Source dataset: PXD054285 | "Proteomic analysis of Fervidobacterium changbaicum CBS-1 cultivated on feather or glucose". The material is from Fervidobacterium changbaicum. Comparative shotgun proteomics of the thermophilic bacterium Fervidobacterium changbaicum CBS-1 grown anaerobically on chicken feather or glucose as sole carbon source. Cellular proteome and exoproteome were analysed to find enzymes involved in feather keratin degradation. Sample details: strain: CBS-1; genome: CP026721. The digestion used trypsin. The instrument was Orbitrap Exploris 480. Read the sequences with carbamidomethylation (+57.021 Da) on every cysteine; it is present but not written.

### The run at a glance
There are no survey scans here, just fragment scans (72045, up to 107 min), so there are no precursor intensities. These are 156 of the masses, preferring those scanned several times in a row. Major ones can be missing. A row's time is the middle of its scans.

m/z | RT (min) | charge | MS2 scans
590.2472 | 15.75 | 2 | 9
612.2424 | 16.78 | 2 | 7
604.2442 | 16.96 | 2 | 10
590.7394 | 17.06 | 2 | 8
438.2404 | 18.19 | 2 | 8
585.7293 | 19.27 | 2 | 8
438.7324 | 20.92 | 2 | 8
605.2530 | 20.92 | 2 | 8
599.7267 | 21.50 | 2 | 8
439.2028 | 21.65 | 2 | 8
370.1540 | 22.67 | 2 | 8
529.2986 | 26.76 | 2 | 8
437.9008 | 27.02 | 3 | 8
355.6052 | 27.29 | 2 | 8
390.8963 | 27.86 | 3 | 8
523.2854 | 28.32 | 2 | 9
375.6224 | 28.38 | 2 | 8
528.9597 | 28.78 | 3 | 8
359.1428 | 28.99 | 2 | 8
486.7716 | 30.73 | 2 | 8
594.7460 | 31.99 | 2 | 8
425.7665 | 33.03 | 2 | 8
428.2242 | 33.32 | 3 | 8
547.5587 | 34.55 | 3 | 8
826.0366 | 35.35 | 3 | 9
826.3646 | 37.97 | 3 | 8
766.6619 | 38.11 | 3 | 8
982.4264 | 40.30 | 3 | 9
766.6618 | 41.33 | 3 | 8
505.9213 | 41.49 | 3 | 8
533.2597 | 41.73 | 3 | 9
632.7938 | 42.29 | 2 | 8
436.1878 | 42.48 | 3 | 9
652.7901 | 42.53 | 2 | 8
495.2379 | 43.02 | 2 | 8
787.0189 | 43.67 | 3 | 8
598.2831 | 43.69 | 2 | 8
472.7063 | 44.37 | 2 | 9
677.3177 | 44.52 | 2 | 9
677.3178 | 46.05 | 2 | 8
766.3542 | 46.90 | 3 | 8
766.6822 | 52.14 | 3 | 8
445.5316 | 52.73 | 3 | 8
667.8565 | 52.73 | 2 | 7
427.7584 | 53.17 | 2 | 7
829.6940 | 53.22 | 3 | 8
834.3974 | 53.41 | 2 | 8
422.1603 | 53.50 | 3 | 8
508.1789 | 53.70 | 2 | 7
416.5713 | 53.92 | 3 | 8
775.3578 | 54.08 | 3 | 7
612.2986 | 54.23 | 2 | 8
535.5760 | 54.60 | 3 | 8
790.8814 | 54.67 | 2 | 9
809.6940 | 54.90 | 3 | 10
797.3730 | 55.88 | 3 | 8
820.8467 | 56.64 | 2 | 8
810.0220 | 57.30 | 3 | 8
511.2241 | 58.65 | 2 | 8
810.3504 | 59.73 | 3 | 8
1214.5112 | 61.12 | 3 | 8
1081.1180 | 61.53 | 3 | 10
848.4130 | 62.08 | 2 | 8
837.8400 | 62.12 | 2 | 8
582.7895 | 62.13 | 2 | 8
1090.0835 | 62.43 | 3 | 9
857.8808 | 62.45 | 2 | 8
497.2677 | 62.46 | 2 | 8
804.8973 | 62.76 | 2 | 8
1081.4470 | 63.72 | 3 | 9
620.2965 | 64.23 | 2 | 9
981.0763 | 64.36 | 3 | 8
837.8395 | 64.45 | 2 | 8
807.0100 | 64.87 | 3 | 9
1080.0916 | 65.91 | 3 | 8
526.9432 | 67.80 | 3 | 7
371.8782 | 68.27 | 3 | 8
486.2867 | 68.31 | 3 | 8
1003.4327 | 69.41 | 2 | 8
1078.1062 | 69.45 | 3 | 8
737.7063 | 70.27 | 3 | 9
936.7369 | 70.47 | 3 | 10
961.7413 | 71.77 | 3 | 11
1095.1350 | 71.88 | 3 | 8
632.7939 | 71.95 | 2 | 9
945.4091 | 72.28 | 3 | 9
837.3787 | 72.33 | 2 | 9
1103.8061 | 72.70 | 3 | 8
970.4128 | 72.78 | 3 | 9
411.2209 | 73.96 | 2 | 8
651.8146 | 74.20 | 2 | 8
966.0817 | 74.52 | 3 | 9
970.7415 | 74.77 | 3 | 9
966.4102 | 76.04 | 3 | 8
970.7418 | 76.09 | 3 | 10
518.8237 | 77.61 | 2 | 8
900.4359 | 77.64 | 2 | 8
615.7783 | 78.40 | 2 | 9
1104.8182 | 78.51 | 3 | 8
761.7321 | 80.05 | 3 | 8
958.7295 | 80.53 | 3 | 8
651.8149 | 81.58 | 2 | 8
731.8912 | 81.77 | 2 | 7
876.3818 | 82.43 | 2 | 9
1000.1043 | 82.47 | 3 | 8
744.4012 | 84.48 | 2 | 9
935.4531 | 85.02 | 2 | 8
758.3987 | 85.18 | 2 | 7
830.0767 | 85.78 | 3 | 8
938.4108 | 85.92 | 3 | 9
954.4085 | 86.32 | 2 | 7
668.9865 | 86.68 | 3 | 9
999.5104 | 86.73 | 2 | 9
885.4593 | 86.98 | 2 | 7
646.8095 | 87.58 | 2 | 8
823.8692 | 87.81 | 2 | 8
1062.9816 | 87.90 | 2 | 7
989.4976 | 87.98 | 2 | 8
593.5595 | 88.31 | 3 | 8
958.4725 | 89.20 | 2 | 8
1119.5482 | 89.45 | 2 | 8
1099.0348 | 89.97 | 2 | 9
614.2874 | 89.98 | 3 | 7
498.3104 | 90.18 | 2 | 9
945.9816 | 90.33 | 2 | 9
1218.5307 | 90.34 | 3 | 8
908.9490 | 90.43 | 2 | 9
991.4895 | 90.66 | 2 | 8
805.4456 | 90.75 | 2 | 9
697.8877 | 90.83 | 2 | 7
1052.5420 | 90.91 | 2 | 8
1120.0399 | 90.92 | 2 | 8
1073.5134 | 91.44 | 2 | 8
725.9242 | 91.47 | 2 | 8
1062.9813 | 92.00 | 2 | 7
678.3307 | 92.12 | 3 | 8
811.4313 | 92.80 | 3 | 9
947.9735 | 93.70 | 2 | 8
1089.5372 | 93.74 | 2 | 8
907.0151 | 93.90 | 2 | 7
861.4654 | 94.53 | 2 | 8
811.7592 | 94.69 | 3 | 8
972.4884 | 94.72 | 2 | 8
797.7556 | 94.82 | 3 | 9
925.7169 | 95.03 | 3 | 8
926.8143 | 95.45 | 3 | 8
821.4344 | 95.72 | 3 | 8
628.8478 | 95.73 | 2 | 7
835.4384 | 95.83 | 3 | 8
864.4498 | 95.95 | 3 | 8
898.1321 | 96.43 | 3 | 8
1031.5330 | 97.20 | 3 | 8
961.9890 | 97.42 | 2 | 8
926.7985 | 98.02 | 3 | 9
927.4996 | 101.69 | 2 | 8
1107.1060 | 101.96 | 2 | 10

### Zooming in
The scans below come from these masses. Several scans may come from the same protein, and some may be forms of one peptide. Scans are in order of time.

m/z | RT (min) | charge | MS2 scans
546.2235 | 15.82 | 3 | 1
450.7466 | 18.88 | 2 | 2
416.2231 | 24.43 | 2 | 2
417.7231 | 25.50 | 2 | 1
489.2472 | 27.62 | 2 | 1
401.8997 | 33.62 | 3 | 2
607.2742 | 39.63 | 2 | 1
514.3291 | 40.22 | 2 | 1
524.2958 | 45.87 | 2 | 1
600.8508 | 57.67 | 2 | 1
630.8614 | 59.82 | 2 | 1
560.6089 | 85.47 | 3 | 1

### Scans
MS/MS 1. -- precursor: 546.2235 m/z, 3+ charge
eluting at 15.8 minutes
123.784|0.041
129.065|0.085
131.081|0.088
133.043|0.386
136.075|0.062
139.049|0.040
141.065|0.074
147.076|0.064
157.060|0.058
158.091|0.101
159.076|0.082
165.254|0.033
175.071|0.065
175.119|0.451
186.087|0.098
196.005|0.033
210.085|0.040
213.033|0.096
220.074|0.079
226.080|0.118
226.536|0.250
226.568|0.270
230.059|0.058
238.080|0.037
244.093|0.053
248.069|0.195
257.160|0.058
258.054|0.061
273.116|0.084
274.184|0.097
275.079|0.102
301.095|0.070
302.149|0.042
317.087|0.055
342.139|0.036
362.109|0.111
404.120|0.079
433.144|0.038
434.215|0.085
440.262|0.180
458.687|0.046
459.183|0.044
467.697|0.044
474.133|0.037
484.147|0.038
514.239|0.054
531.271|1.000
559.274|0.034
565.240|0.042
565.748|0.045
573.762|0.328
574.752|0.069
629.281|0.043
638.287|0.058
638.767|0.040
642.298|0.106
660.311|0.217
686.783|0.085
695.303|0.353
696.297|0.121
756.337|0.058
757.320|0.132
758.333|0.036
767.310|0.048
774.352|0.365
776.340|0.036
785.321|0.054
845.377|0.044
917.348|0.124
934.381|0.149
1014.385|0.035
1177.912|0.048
What it could be: no reliable match

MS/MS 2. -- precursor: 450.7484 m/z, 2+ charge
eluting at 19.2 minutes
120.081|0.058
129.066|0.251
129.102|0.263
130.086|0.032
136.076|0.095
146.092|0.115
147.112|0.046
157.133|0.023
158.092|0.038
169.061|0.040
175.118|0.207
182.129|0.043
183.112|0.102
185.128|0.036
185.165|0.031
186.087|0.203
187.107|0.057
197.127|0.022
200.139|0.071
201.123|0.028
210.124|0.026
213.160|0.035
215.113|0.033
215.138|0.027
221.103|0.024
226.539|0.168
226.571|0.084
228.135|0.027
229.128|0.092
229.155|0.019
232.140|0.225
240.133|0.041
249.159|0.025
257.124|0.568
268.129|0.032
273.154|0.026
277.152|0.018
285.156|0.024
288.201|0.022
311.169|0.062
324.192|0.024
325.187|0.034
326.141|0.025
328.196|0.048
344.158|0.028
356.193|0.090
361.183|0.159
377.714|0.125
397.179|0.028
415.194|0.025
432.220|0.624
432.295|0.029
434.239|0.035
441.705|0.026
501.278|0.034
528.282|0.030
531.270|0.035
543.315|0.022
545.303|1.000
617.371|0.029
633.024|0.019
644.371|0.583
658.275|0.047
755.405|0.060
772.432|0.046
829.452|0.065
What it could be:
1. AGQVLAEGR	99%
Source protein: Transcription termination/antitermination protein NusG (nusG, A0ABX5QQY1)
Annotation: {"b2": 129.066, "int. LA-CO": 157.133, "y1-NH3": 158.092, "y1": 175.118, "int. LA": 185.128, "int. VL-CO": 185.165, "int. GQ": 186.087, "int. QV-CO": 200.139, "int. VL": 213.160, "y2-NH3": 215.113, "int. QV": 228.135, "a3": 229.128, "y2": 232.140, "b3": 257.124, "y5 2+": 273.154, "int. GQV": 285.156, "a4": 328.196, "y3-NH3": 344.158, "b4": 356.193, "y3": 361.183, "y7-H2O 2+": 377.714, "y4-NH3": 415.194, "y4": 432.220, "y5-NH3": 528.282, "y5": 545.303, "y6": 644.371, "y7-NH3": 755.405, "y7": 772.432, "y8": 829.452}

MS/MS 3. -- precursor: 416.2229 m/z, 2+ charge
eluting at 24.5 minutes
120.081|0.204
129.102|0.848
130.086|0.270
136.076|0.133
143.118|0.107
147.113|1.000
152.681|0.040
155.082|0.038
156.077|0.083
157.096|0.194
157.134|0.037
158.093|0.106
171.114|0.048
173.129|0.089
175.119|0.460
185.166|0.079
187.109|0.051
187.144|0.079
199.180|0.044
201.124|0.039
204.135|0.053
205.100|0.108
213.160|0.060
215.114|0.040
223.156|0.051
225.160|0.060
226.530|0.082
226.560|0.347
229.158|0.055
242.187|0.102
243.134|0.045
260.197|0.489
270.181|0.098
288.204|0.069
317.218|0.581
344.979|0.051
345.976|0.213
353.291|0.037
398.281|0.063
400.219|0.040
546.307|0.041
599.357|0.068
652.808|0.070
What it could be: unknown

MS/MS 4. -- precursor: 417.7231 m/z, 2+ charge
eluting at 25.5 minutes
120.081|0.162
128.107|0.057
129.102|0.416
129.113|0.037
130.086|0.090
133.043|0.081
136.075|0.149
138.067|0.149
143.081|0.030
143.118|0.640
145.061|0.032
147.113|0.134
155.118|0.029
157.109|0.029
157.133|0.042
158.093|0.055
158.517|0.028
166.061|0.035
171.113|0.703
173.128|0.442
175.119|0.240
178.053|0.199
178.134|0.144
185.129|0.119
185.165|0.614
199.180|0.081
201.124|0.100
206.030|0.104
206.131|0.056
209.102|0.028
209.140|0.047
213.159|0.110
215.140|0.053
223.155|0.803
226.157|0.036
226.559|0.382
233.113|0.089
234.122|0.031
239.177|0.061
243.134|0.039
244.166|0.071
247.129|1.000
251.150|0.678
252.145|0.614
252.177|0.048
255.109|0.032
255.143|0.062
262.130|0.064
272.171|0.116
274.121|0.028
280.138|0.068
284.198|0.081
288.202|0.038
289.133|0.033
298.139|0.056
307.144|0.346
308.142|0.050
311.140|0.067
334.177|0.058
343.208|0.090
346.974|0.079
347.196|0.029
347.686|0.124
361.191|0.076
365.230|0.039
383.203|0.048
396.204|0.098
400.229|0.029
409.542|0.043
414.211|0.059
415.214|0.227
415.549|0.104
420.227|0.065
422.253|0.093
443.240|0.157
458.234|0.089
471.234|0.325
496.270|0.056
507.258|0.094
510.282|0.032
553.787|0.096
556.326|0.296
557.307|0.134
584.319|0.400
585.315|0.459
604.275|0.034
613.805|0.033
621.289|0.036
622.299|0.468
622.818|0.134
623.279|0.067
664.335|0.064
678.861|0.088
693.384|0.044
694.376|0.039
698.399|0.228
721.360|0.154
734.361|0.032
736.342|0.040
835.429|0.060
What it could be:
1. LVDSICK	75%
2. IVSDLCK	10%
Source protein: HD domain-containing protein (CBS1_03860, A0ABX5QR57), if the peptide is right
Annotation, assuming the first: {"y1-H2O": 129.102, "y1-NH3": 130.086, "immonium C(cam)": 133.043, "y1": 147.113, "a2": 185.165, "b2": 213.159, "y2-H2O": 289.133, "y2": 307.144, "b4": 415.214, "y3": 420.227, "y4": 507.258, "y5-H2O": 604.275, "y6": 721.360}

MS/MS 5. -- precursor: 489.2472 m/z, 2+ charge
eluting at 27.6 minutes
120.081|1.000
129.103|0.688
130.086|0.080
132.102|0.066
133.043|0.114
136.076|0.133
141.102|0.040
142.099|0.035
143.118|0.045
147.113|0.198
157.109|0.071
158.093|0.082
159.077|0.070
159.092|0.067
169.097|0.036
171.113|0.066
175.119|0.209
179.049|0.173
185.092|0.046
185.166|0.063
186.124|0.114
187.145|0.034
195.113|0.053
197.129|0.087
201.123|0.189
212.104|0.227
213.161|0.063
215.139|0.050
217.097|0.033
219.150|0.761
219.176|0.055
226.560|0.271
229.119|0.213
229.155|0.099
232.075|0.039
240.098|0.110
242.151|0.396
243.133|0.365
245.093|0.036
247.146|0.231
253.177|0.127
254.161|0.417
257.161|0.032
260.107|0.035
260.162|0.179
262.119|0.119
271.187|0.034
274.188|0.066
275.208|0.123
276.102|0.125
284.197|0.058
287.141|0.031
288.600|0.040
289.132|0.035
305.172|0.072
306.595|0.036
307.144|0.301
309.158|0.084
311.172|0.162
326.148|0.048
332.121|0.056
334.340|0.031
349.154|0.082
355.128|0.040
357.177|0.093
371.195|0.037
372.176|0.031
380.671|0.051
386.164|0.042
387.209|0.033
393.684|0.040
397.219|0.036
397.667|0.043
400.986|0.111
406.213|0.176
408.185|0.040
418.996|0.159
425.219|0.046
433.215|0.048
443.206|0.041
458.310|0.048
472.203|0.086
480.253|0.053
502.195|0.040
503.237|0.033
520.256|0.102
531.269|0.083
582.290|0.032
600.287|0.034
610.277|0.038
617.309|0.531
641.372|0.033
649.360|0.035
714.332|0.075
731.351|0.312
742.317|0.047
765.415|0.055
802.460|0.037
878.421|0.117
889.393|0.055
What it could be:
1. VFNPNVCK	99%
Source protein: Transcription termination/antitermination protein NusG (nusG, A0ABX5QQY1)
Annotation: {"immonium F": 120.081, "y1-H2O": 129.103, "y1-NH3": 130.086, "immonium C(cam)": 133.043, "y1": 147.113, "a2": 219.150, "b2": 247.146, "y2-H2O": 289.132, "y2": 307.144, "y5 2+": 309.158, "int. PNV": 311.172, "int. NPN": 326.148, "y3": 406.213, "int. NPNV": 425.219, "y4": 520.256, "y5-NH3": 600.287, "y5": 617.309, "y6-NH3": 714.332, "y6": 731.351, "y7": 878.421}

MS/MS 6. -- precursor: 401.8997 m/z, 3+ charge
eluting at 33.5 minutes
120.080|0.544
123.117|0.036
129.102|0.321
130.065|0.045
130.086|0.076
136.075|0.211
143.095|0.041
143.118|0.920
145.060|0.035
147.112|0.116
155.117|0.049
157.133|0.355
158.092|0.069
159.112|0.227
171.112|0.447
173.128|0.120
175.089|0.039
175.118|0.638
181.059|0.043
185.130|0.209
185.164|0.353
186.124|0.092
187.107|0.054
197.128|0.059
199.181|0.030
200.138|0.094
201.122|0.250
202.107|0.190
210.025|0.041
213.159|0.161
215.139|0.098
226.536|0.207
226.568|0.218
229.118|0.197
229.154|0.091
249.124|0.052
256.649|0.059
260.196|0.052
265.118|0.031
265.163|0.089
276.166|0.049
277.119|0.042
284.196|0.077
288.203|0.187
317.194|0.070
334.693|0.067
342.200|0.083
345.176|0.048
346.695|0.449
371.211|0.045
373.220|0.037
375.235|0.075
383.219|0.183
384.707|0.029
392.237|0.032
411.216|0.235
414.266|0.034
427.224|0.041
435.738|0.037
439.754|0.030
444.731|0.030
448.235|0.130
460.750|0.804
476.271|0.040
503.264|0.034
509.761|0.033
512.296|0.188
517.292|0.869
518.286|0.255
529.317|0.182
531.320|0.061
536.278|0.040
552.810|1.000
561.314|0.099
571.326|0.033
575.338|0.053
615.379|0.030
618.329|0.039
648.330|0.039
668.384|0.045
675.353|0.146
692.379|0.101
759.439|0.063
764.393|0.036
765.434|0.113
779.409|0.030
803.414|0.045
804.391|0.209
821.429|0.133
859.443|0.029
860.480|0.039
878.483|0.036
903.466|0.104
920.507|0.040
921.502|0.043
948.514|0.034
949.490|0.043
What it could be:
1. VAIVEYPTRR	99%
Source protein: Transcription termination/antitermination protein NusG (nusG, A0ABX5QQY1)
Annotation: {"immonium Y": 136.075, "a2": 143.118, "int. AI-CO": 157.133, "y1-NH3": 158.092, "b2": 171.112, "y1": 175.118, "int. AI": 185.130, "int. IV-CO": 185.164, "int. VE-CO": 201.122, "int. IV": 213.159, "int. VE": 229.118, "y4-NH3 2+": 256.649, "y4 2+": 265.163, "b3": 284.196, "int. IVE": 342.200, "y5 2+": 346.695, "y6 2+": 411.216, "y7 2+": 460.750, "y4-NH3": 512.296, "y8 2+": 517.292, "y4": 529.317, "y9 2+": 552.810, "y5-NH3": 675.353, "y5": 692.379, "y6-H2O": 803.414, "y6-NH3": 804.391, "y6": 821.429, "y7-NH3": 903.466}

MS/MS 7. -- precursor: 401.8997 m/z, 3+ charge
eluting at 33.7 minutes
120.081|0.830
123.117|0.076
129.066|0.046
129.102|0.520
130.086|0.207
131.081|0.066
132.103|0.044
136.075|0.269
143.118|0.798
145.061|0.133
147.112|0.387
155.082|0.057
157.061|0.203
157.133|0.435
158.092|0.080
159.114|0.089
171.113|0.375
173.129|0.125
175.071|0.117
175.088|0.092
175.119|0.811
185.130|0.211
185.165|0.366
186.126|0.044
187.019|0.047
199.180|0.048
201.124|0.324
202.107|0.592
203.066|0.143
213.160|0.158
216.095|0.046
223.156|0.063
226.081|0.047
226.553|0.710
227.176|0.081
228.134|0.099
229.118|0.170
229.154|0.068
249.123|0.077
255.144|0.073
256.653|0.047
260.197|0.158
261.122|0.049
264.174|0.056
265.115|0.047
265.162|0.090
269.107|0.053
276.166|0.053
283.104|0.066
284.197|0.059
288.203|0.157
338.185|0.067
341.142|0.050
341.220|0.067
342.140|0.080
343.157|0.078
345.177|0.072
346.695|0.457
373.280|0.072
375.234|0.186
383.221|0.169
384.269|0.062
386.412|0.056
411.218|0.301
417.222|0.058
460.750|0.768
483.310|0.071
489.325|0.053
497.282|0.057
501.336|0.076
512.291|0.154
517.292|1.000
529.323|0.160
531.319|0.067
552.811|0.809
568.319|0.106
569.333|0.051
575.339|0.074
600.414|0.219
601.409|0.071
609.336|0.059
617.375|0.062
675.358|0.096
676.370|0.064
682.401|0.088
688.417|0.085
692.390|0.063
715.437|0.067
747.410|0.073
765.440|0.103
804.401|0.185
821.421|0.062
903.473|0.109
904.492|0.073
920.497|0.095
The same precursor as scan 6 and at about the same time. The peaks in common include scan 6's y4 2+, y5, y5 2+, y6, y6 2+, y7 2+, y8 2+ and y9 2+.
What it could be:
1. VAIVEYPTRR	99%
Source protein: Transcription termination/antitermination protein NusG (nusG, A0ABX5QQY1)
Annotation: {"immonium Y": 136.075, "a2": 143.118, "int. AI-CO": 157.133, "y1-NH3": 158.092, "b2": 171.113, "y1": 175.119, "int. AI": 185.130, "int. IV-CO": 185.165, "int. VE-CO": 201.124, "int. IV": 213.160, "int. VE": 229.118, "y4-NH3 2+": 256.653, "int. YP": 261.122, "y4 2+": 265.162, "b3": 284.197, "y5-NH3 2+": 338.185, "y5 2+": 346.695, "y6 2+": 411.218, "y7 2+": 460.750, "y4-NH3": 512.291, "y8 2+": 517.292, "y4": 529.323, "y9 2+": 552.811, "b6": 675.358, "y5": 692.390, "y6-NH3": 804.401, "y6": 821.421, "y7-NH3": 903.473, "y7": 920.497}

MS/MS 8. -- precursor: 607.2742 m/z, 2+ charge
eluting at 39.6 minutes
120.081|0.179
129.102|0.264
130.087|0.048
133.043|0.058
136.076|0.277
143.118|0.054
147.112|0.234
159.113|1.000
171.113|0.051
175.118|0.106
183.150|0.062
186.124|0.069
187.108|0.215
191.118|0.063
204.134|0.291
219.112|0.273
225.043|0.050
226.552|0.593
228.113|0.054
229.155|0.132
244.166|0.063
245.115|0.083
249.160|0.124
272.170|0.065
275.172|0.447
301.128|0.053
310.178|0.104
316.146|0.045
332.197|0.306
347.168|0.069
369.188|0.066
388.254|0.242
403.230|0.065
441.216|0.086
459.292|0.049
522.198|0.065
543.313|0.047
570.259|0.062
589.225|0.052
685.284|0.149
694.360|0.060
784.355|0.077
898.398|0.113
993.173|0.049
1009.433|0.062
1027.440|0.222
What it could be:
1. SVENVDEMYK	99%
Source protein: HD domain-containing protein (CBS1_03860, A0ABX5QR57)
Annotation: {"y1-H2O": 129.102, "y1-NH3": 130.087, "immonium Y": 136.076, "y1": 147.112, "a2": 159.113, "b2": 187.108, "y2": 310.178, "b3": 316.146, "y3": 441.216, "y4": 570.259, "y5": 685.284, "y6": 784.355, "y7": 898.398, "y8-H2O": 1009.433, "y8": 1027.440}

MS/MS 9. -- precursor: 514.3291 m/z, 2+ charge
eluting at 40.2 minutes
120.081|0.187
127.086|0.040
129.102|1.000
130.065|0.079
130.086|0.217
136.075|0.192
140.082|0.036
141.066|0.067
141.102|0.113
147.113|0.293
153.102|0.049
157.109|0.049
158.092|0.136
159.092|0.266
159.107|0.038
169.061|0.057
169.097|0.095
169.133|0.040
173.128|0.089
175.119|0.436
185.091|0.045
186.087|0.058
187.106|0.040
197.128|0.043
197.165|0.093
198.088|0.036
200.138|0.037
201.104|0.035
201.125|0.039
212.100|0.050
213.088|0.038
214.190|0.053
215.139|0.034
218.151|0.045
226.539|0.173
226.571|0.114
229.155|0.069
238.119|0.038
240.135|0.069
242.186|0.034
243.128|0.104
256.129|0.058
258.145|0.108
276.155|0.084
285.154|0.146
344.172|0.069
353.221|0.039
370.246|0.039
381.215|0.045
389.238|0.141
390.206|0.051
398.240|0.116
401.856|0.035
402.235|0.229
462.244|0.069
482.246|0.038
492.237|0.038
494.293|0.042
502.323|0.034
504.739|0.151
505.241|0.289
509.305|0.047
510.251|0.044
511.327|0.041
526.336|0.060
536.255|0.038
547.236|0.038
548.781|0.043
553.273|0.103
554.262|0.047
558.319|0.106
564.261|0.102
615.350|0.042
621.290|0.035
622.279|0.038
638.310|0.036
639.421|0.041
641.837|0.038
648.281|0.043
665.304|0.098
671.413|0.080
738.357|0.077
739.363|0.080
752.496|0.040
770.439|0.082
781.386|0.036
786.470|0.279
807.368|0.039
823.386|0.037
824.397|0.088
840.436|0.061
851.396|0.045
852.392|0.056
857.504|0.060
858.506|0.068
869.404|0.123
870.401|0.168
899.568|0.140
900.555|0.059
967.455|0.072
What it could be:
1. KLLLVNAEK	45%
Annotation: {"y1-H2O": 129.102, "y1-NH3": 130.086, "y1": 147.113, "a2": 214.190, "b2": 242.186, "y2-H2O": 258.145, "y2": 276.155, "b7": 752.496, "y7": 786.470}
Probable co-eluting peptide: RMFETWR, charge 2, m/z 513.25; its peaks: y1 175.119, y3 462.244, b4 564.261, b5 665.304, y5 738.357

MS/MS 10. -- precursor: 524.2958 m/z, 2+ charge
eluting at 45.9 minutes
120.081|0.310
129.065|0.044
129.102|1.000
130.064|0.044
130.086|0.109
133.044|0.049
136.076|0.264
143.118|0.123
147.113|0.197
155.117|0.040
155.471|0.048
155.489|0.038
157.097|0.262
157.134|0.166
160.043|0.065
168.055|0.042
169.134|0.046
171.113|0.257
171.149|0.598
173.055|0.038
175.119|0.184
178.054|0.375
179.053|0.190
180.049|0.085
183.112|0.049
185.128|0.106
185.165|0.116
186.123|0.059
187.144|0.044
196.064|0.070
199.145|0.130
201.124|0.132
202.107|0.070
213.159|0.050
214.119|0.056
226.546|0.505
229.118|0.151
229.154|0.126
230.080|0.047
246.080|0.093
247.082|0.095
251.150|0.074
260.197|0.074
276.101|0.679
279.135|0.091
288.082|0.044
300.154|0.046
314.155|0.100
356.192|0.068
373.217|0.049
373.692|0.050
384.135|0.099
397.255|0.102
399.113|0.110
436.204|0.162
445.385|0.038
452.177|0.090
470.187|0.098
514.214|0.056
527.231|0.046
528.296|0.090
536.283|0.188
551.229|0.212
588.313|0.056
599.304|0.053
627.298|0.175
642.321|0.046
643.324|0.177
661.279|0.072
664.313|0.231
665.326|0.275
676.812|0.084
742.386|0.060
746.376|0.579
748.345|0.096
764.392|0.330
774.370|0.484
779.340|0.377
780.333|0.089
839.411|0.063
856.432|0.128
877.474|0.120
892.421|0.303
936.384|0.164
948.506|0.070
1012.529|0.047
Against scan 6, this peptide measures about 156.10 Da lighter. Recurring here: that scan's b2 and y1. Shifted by that mass: that scan's y4 to 373.217 (y3 here), y5 to 536.283 (y4 here), y6 to 665.326 (y5 here).
What it could be:
1. VAIVEYPTR	99%
Source protein: Transcription termination/antitermination protein NusG (nusG, A0ABX5QQY1)
Annotation: {"immonium Y": 136.076, "a2": 143.118, "b2": 171.113, "y1": 175.119, "y3-NH3": 356.192, "y3": 373.217, "y6-H2O 2+": 373.692, "y4": 536.283, "y5": 665.326, "y6-H2O": 746.376, "y6": 764.392, "y7": 877.474, "y8": 948.506}

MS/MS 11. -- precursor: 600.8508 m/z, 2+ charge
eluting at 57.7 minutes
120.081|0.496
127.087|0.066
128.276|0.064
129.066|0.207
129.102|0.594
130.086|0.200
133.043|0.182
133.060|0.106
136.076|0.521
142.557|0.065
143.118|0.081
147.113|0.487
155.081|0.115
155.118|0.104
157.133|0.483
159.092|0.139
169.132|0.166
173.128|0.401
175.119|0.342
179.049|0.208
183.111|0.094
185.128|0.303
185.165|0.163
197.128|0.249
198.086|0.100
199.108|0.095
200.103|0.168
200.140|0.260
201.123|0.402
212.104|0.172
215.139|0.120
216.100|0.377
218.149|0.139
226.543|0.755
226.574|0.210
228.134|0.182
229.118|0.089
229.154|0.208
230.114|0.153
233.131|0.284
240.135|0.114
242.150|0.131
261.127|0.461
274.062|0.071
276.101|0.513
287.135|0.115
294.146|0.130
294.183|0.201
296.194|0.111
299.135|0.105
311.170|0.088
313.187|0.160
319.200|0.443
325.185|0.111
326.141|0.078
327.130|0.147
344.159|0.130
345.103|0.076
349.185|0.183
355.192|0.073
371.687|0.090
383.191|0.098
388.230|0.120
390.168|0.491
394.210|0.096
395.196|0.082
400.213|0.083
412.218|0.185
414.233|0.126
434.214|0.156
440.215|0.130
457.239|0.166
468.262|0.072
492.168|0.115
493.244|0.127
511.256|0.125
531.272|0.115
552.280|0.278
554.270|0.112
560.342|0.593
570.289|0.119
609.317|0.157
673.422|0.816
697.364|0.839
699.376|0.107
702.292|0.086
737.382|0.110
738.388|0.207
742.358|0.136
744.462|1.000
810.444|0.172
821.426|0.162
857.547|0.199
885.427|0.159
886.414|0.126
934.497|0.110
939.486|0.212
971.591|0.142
What it could be:
1. GATNLAIGAITAK	99%
Source protein: L-lactate dehydrogenase (CBS1_04650, A0ABX5QRI9)
Annotation: {"b2": 129.066, "y1-H2O": 129.102, "y1-NH3": 130.086, "y1": 147.113, "y2-H2O": 200.140, "y2-NH3": 201.123, "b3-H2O": 212.104, "y2": 218.149, "b3": 230.114, "int. AIG": 242.150, "int. ATN": 287.135, "int. AIGA": 313.187, "y3": 319.200, "b4-H2O": 326.141, "b4-NH3": 327.130, "b4": 344.159, "b5-NH3": 440.215, "b5": 457.239, "b6-NH3": 511.256, "y6": 560.342, "y7": 673.422, "y8": 744.462, "y9": 857.547, "y10": 971.591}

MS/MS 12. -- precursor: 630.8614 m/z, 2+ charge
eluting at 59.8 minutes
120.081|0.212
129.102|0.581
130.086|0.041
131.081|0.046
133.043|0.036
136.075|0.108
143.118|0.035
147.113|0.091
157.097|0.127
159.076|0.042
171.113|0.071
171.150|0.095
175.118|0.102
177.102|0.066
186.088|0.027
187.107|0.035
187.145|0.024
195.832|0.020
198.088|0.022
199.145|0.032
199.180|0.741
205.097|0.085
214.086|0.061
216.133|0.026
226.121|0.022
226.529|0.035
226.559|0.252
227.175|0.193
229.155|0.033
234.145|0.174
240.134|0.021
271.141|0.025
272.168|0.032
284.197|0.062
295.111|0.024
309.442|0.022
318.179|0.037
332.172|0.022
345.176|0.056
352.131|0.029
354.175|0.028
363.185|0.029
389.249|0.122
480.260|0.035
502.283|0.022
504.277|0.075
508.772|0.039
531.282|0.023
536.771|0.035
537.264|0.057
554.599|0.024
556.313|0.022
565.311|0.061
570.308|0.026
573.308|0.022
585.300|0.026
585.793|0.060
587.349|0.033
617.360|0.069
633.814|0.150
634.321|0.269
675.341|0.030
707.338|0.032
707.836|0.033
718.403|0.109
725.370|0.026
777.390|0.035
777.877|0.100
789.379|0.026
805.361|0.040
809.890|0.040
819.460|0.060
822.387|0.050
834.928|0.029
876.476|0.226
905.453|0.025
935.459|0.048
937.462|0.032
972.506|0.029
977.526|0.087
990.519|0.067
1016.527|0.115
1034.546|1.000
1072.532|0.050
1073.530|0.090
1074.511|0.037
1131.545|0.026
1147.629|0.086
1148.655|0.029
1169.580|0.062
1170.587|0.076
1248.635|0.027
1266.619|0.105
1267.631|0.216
What it could be:
1. IIGTGTTLDTLR	99%
Source protein: L-lactate dehydrogenase (CBS1_04650, A0ABX5QRI9)
Annotation: {"y1": 175.118, "a2": 199.180, "b2": 227.175, "b3": 284.197, "y3": 389.249, "y9-H2O 2+": 480.260, "y4": 504.277, "y10-H2O 2+": 508.772, "y11-H2O 2+": 565.311, "y5": 617.360, "y6": 718.403, "y7": 819.460, "y8": 876.476, "y9": 977.526, "y10-H2O": 1016.527, "y10": 1034.546, "y11": 1147.629}
Probable co-eluting peptide: GVIGFM(+15.99)PPHLQTTEESK, charge 3, m/z 629.65; its peaks: y1 147.113, b2 157.097, y2 234.145, y3 363.185, y7 822.387, y8 935.459, y9 1072.532, y10 1169.580

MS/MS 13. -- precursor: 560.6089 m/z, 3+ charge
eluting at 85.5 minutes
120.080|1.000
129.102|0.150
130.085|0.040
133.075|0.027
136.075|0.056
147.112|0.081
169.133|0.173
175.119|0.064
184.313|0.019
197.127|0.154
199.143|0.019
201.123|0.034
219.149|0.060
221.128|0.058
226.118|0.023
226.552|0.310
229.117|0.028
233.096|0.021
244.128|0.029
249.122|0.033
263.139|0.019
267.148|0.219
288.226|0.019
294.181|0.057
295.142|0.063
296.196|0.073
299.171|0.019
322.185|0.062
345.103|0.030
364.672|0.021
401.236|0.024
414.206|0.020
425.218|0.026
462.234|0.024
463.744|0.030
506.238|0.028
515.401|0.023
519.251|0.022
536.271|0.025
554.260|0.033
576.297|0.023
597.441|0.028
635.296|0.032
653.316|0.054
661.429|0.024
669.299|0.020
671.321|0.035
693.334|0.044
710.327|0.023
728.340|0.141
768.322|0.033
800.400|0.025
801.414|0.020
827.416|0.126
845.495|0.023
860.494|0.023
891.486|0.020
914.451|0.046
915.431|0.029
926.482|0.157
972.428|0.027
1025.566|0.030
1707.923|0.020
What it could be:
1. FFVEDKNFVEMFK	99%
Source protein: HD domain-containing protein (CBS1_03860, A0ABX5QR57)
Annotation: {"immonium F": 120.080, "y1-H2O": 129.102, "y1-NH3": 130.085, "y1": 147.112, "a2": 267.148, "y2": 294.181, "b2": 295.142, "y3": 425.218, "y4": 554.260, "y10-NH3 2+": 635.296, "y5": 653.316, "y11 2+": 693.334, "y6": 800.400, "y7": 914.451}

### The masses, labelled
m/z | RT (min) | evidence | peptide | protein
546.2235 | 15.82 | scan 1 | no label | -
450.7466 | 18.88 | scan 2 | AGQVLAEGR | nusG
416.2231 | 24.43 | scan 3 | no label | -
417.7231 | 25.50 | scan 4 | LVDSICK (uncertain) | HD domain-containing protein (A0ABX5QR57), if the peptide is right
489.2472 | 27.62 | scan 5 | VFNPNVCK | nusG
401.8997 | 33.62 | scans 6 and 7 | VAIVEYPTRR | nusG
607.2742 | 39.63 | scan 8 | SVENVDEMYK | HD domain-containing protein (A0ABX5QR57)
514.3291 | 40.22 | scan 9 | KLLLVNAEK (only a guess) | -
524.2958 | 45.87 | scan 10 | VAIVEYPTR | nusG
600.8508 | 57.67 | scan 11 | GATNLAIGAITAK | L-lactate dehydrogenase (A0ABX5QRI9)
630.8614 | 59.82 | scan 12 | IIGTGTTLDTLR | L-lactate dehydrogenase (A0ABX5QRI9)
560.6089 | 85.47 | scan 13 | FFVEDKNFVEMFK | HD domain-containing protein (A0ABX5QR57)

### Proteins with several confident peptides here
- Scans 2, 5, 6, 7 and 10: 4 peptides of Transcription termination/antitermination protein NusG (nusG, A0ABX5QQY1). These scans cover residues 179-186, 193-201 and 211-220 of its 355 residues.
- Scans 8 and 13: 2 peptides of HD domain-containing protein (CBS1_03860, A0ABX5QR57). These scans cover residues 120-129 and 150-162 of its 327 residues. Scan 4 may belong here too.
- Scans 11 and 12: 2 peptides of L-lactate dehydrogenase (CBS1_04650, A0ABX5QRI9). These scans cover residues 137-148 and 229-241 of its 323 residues.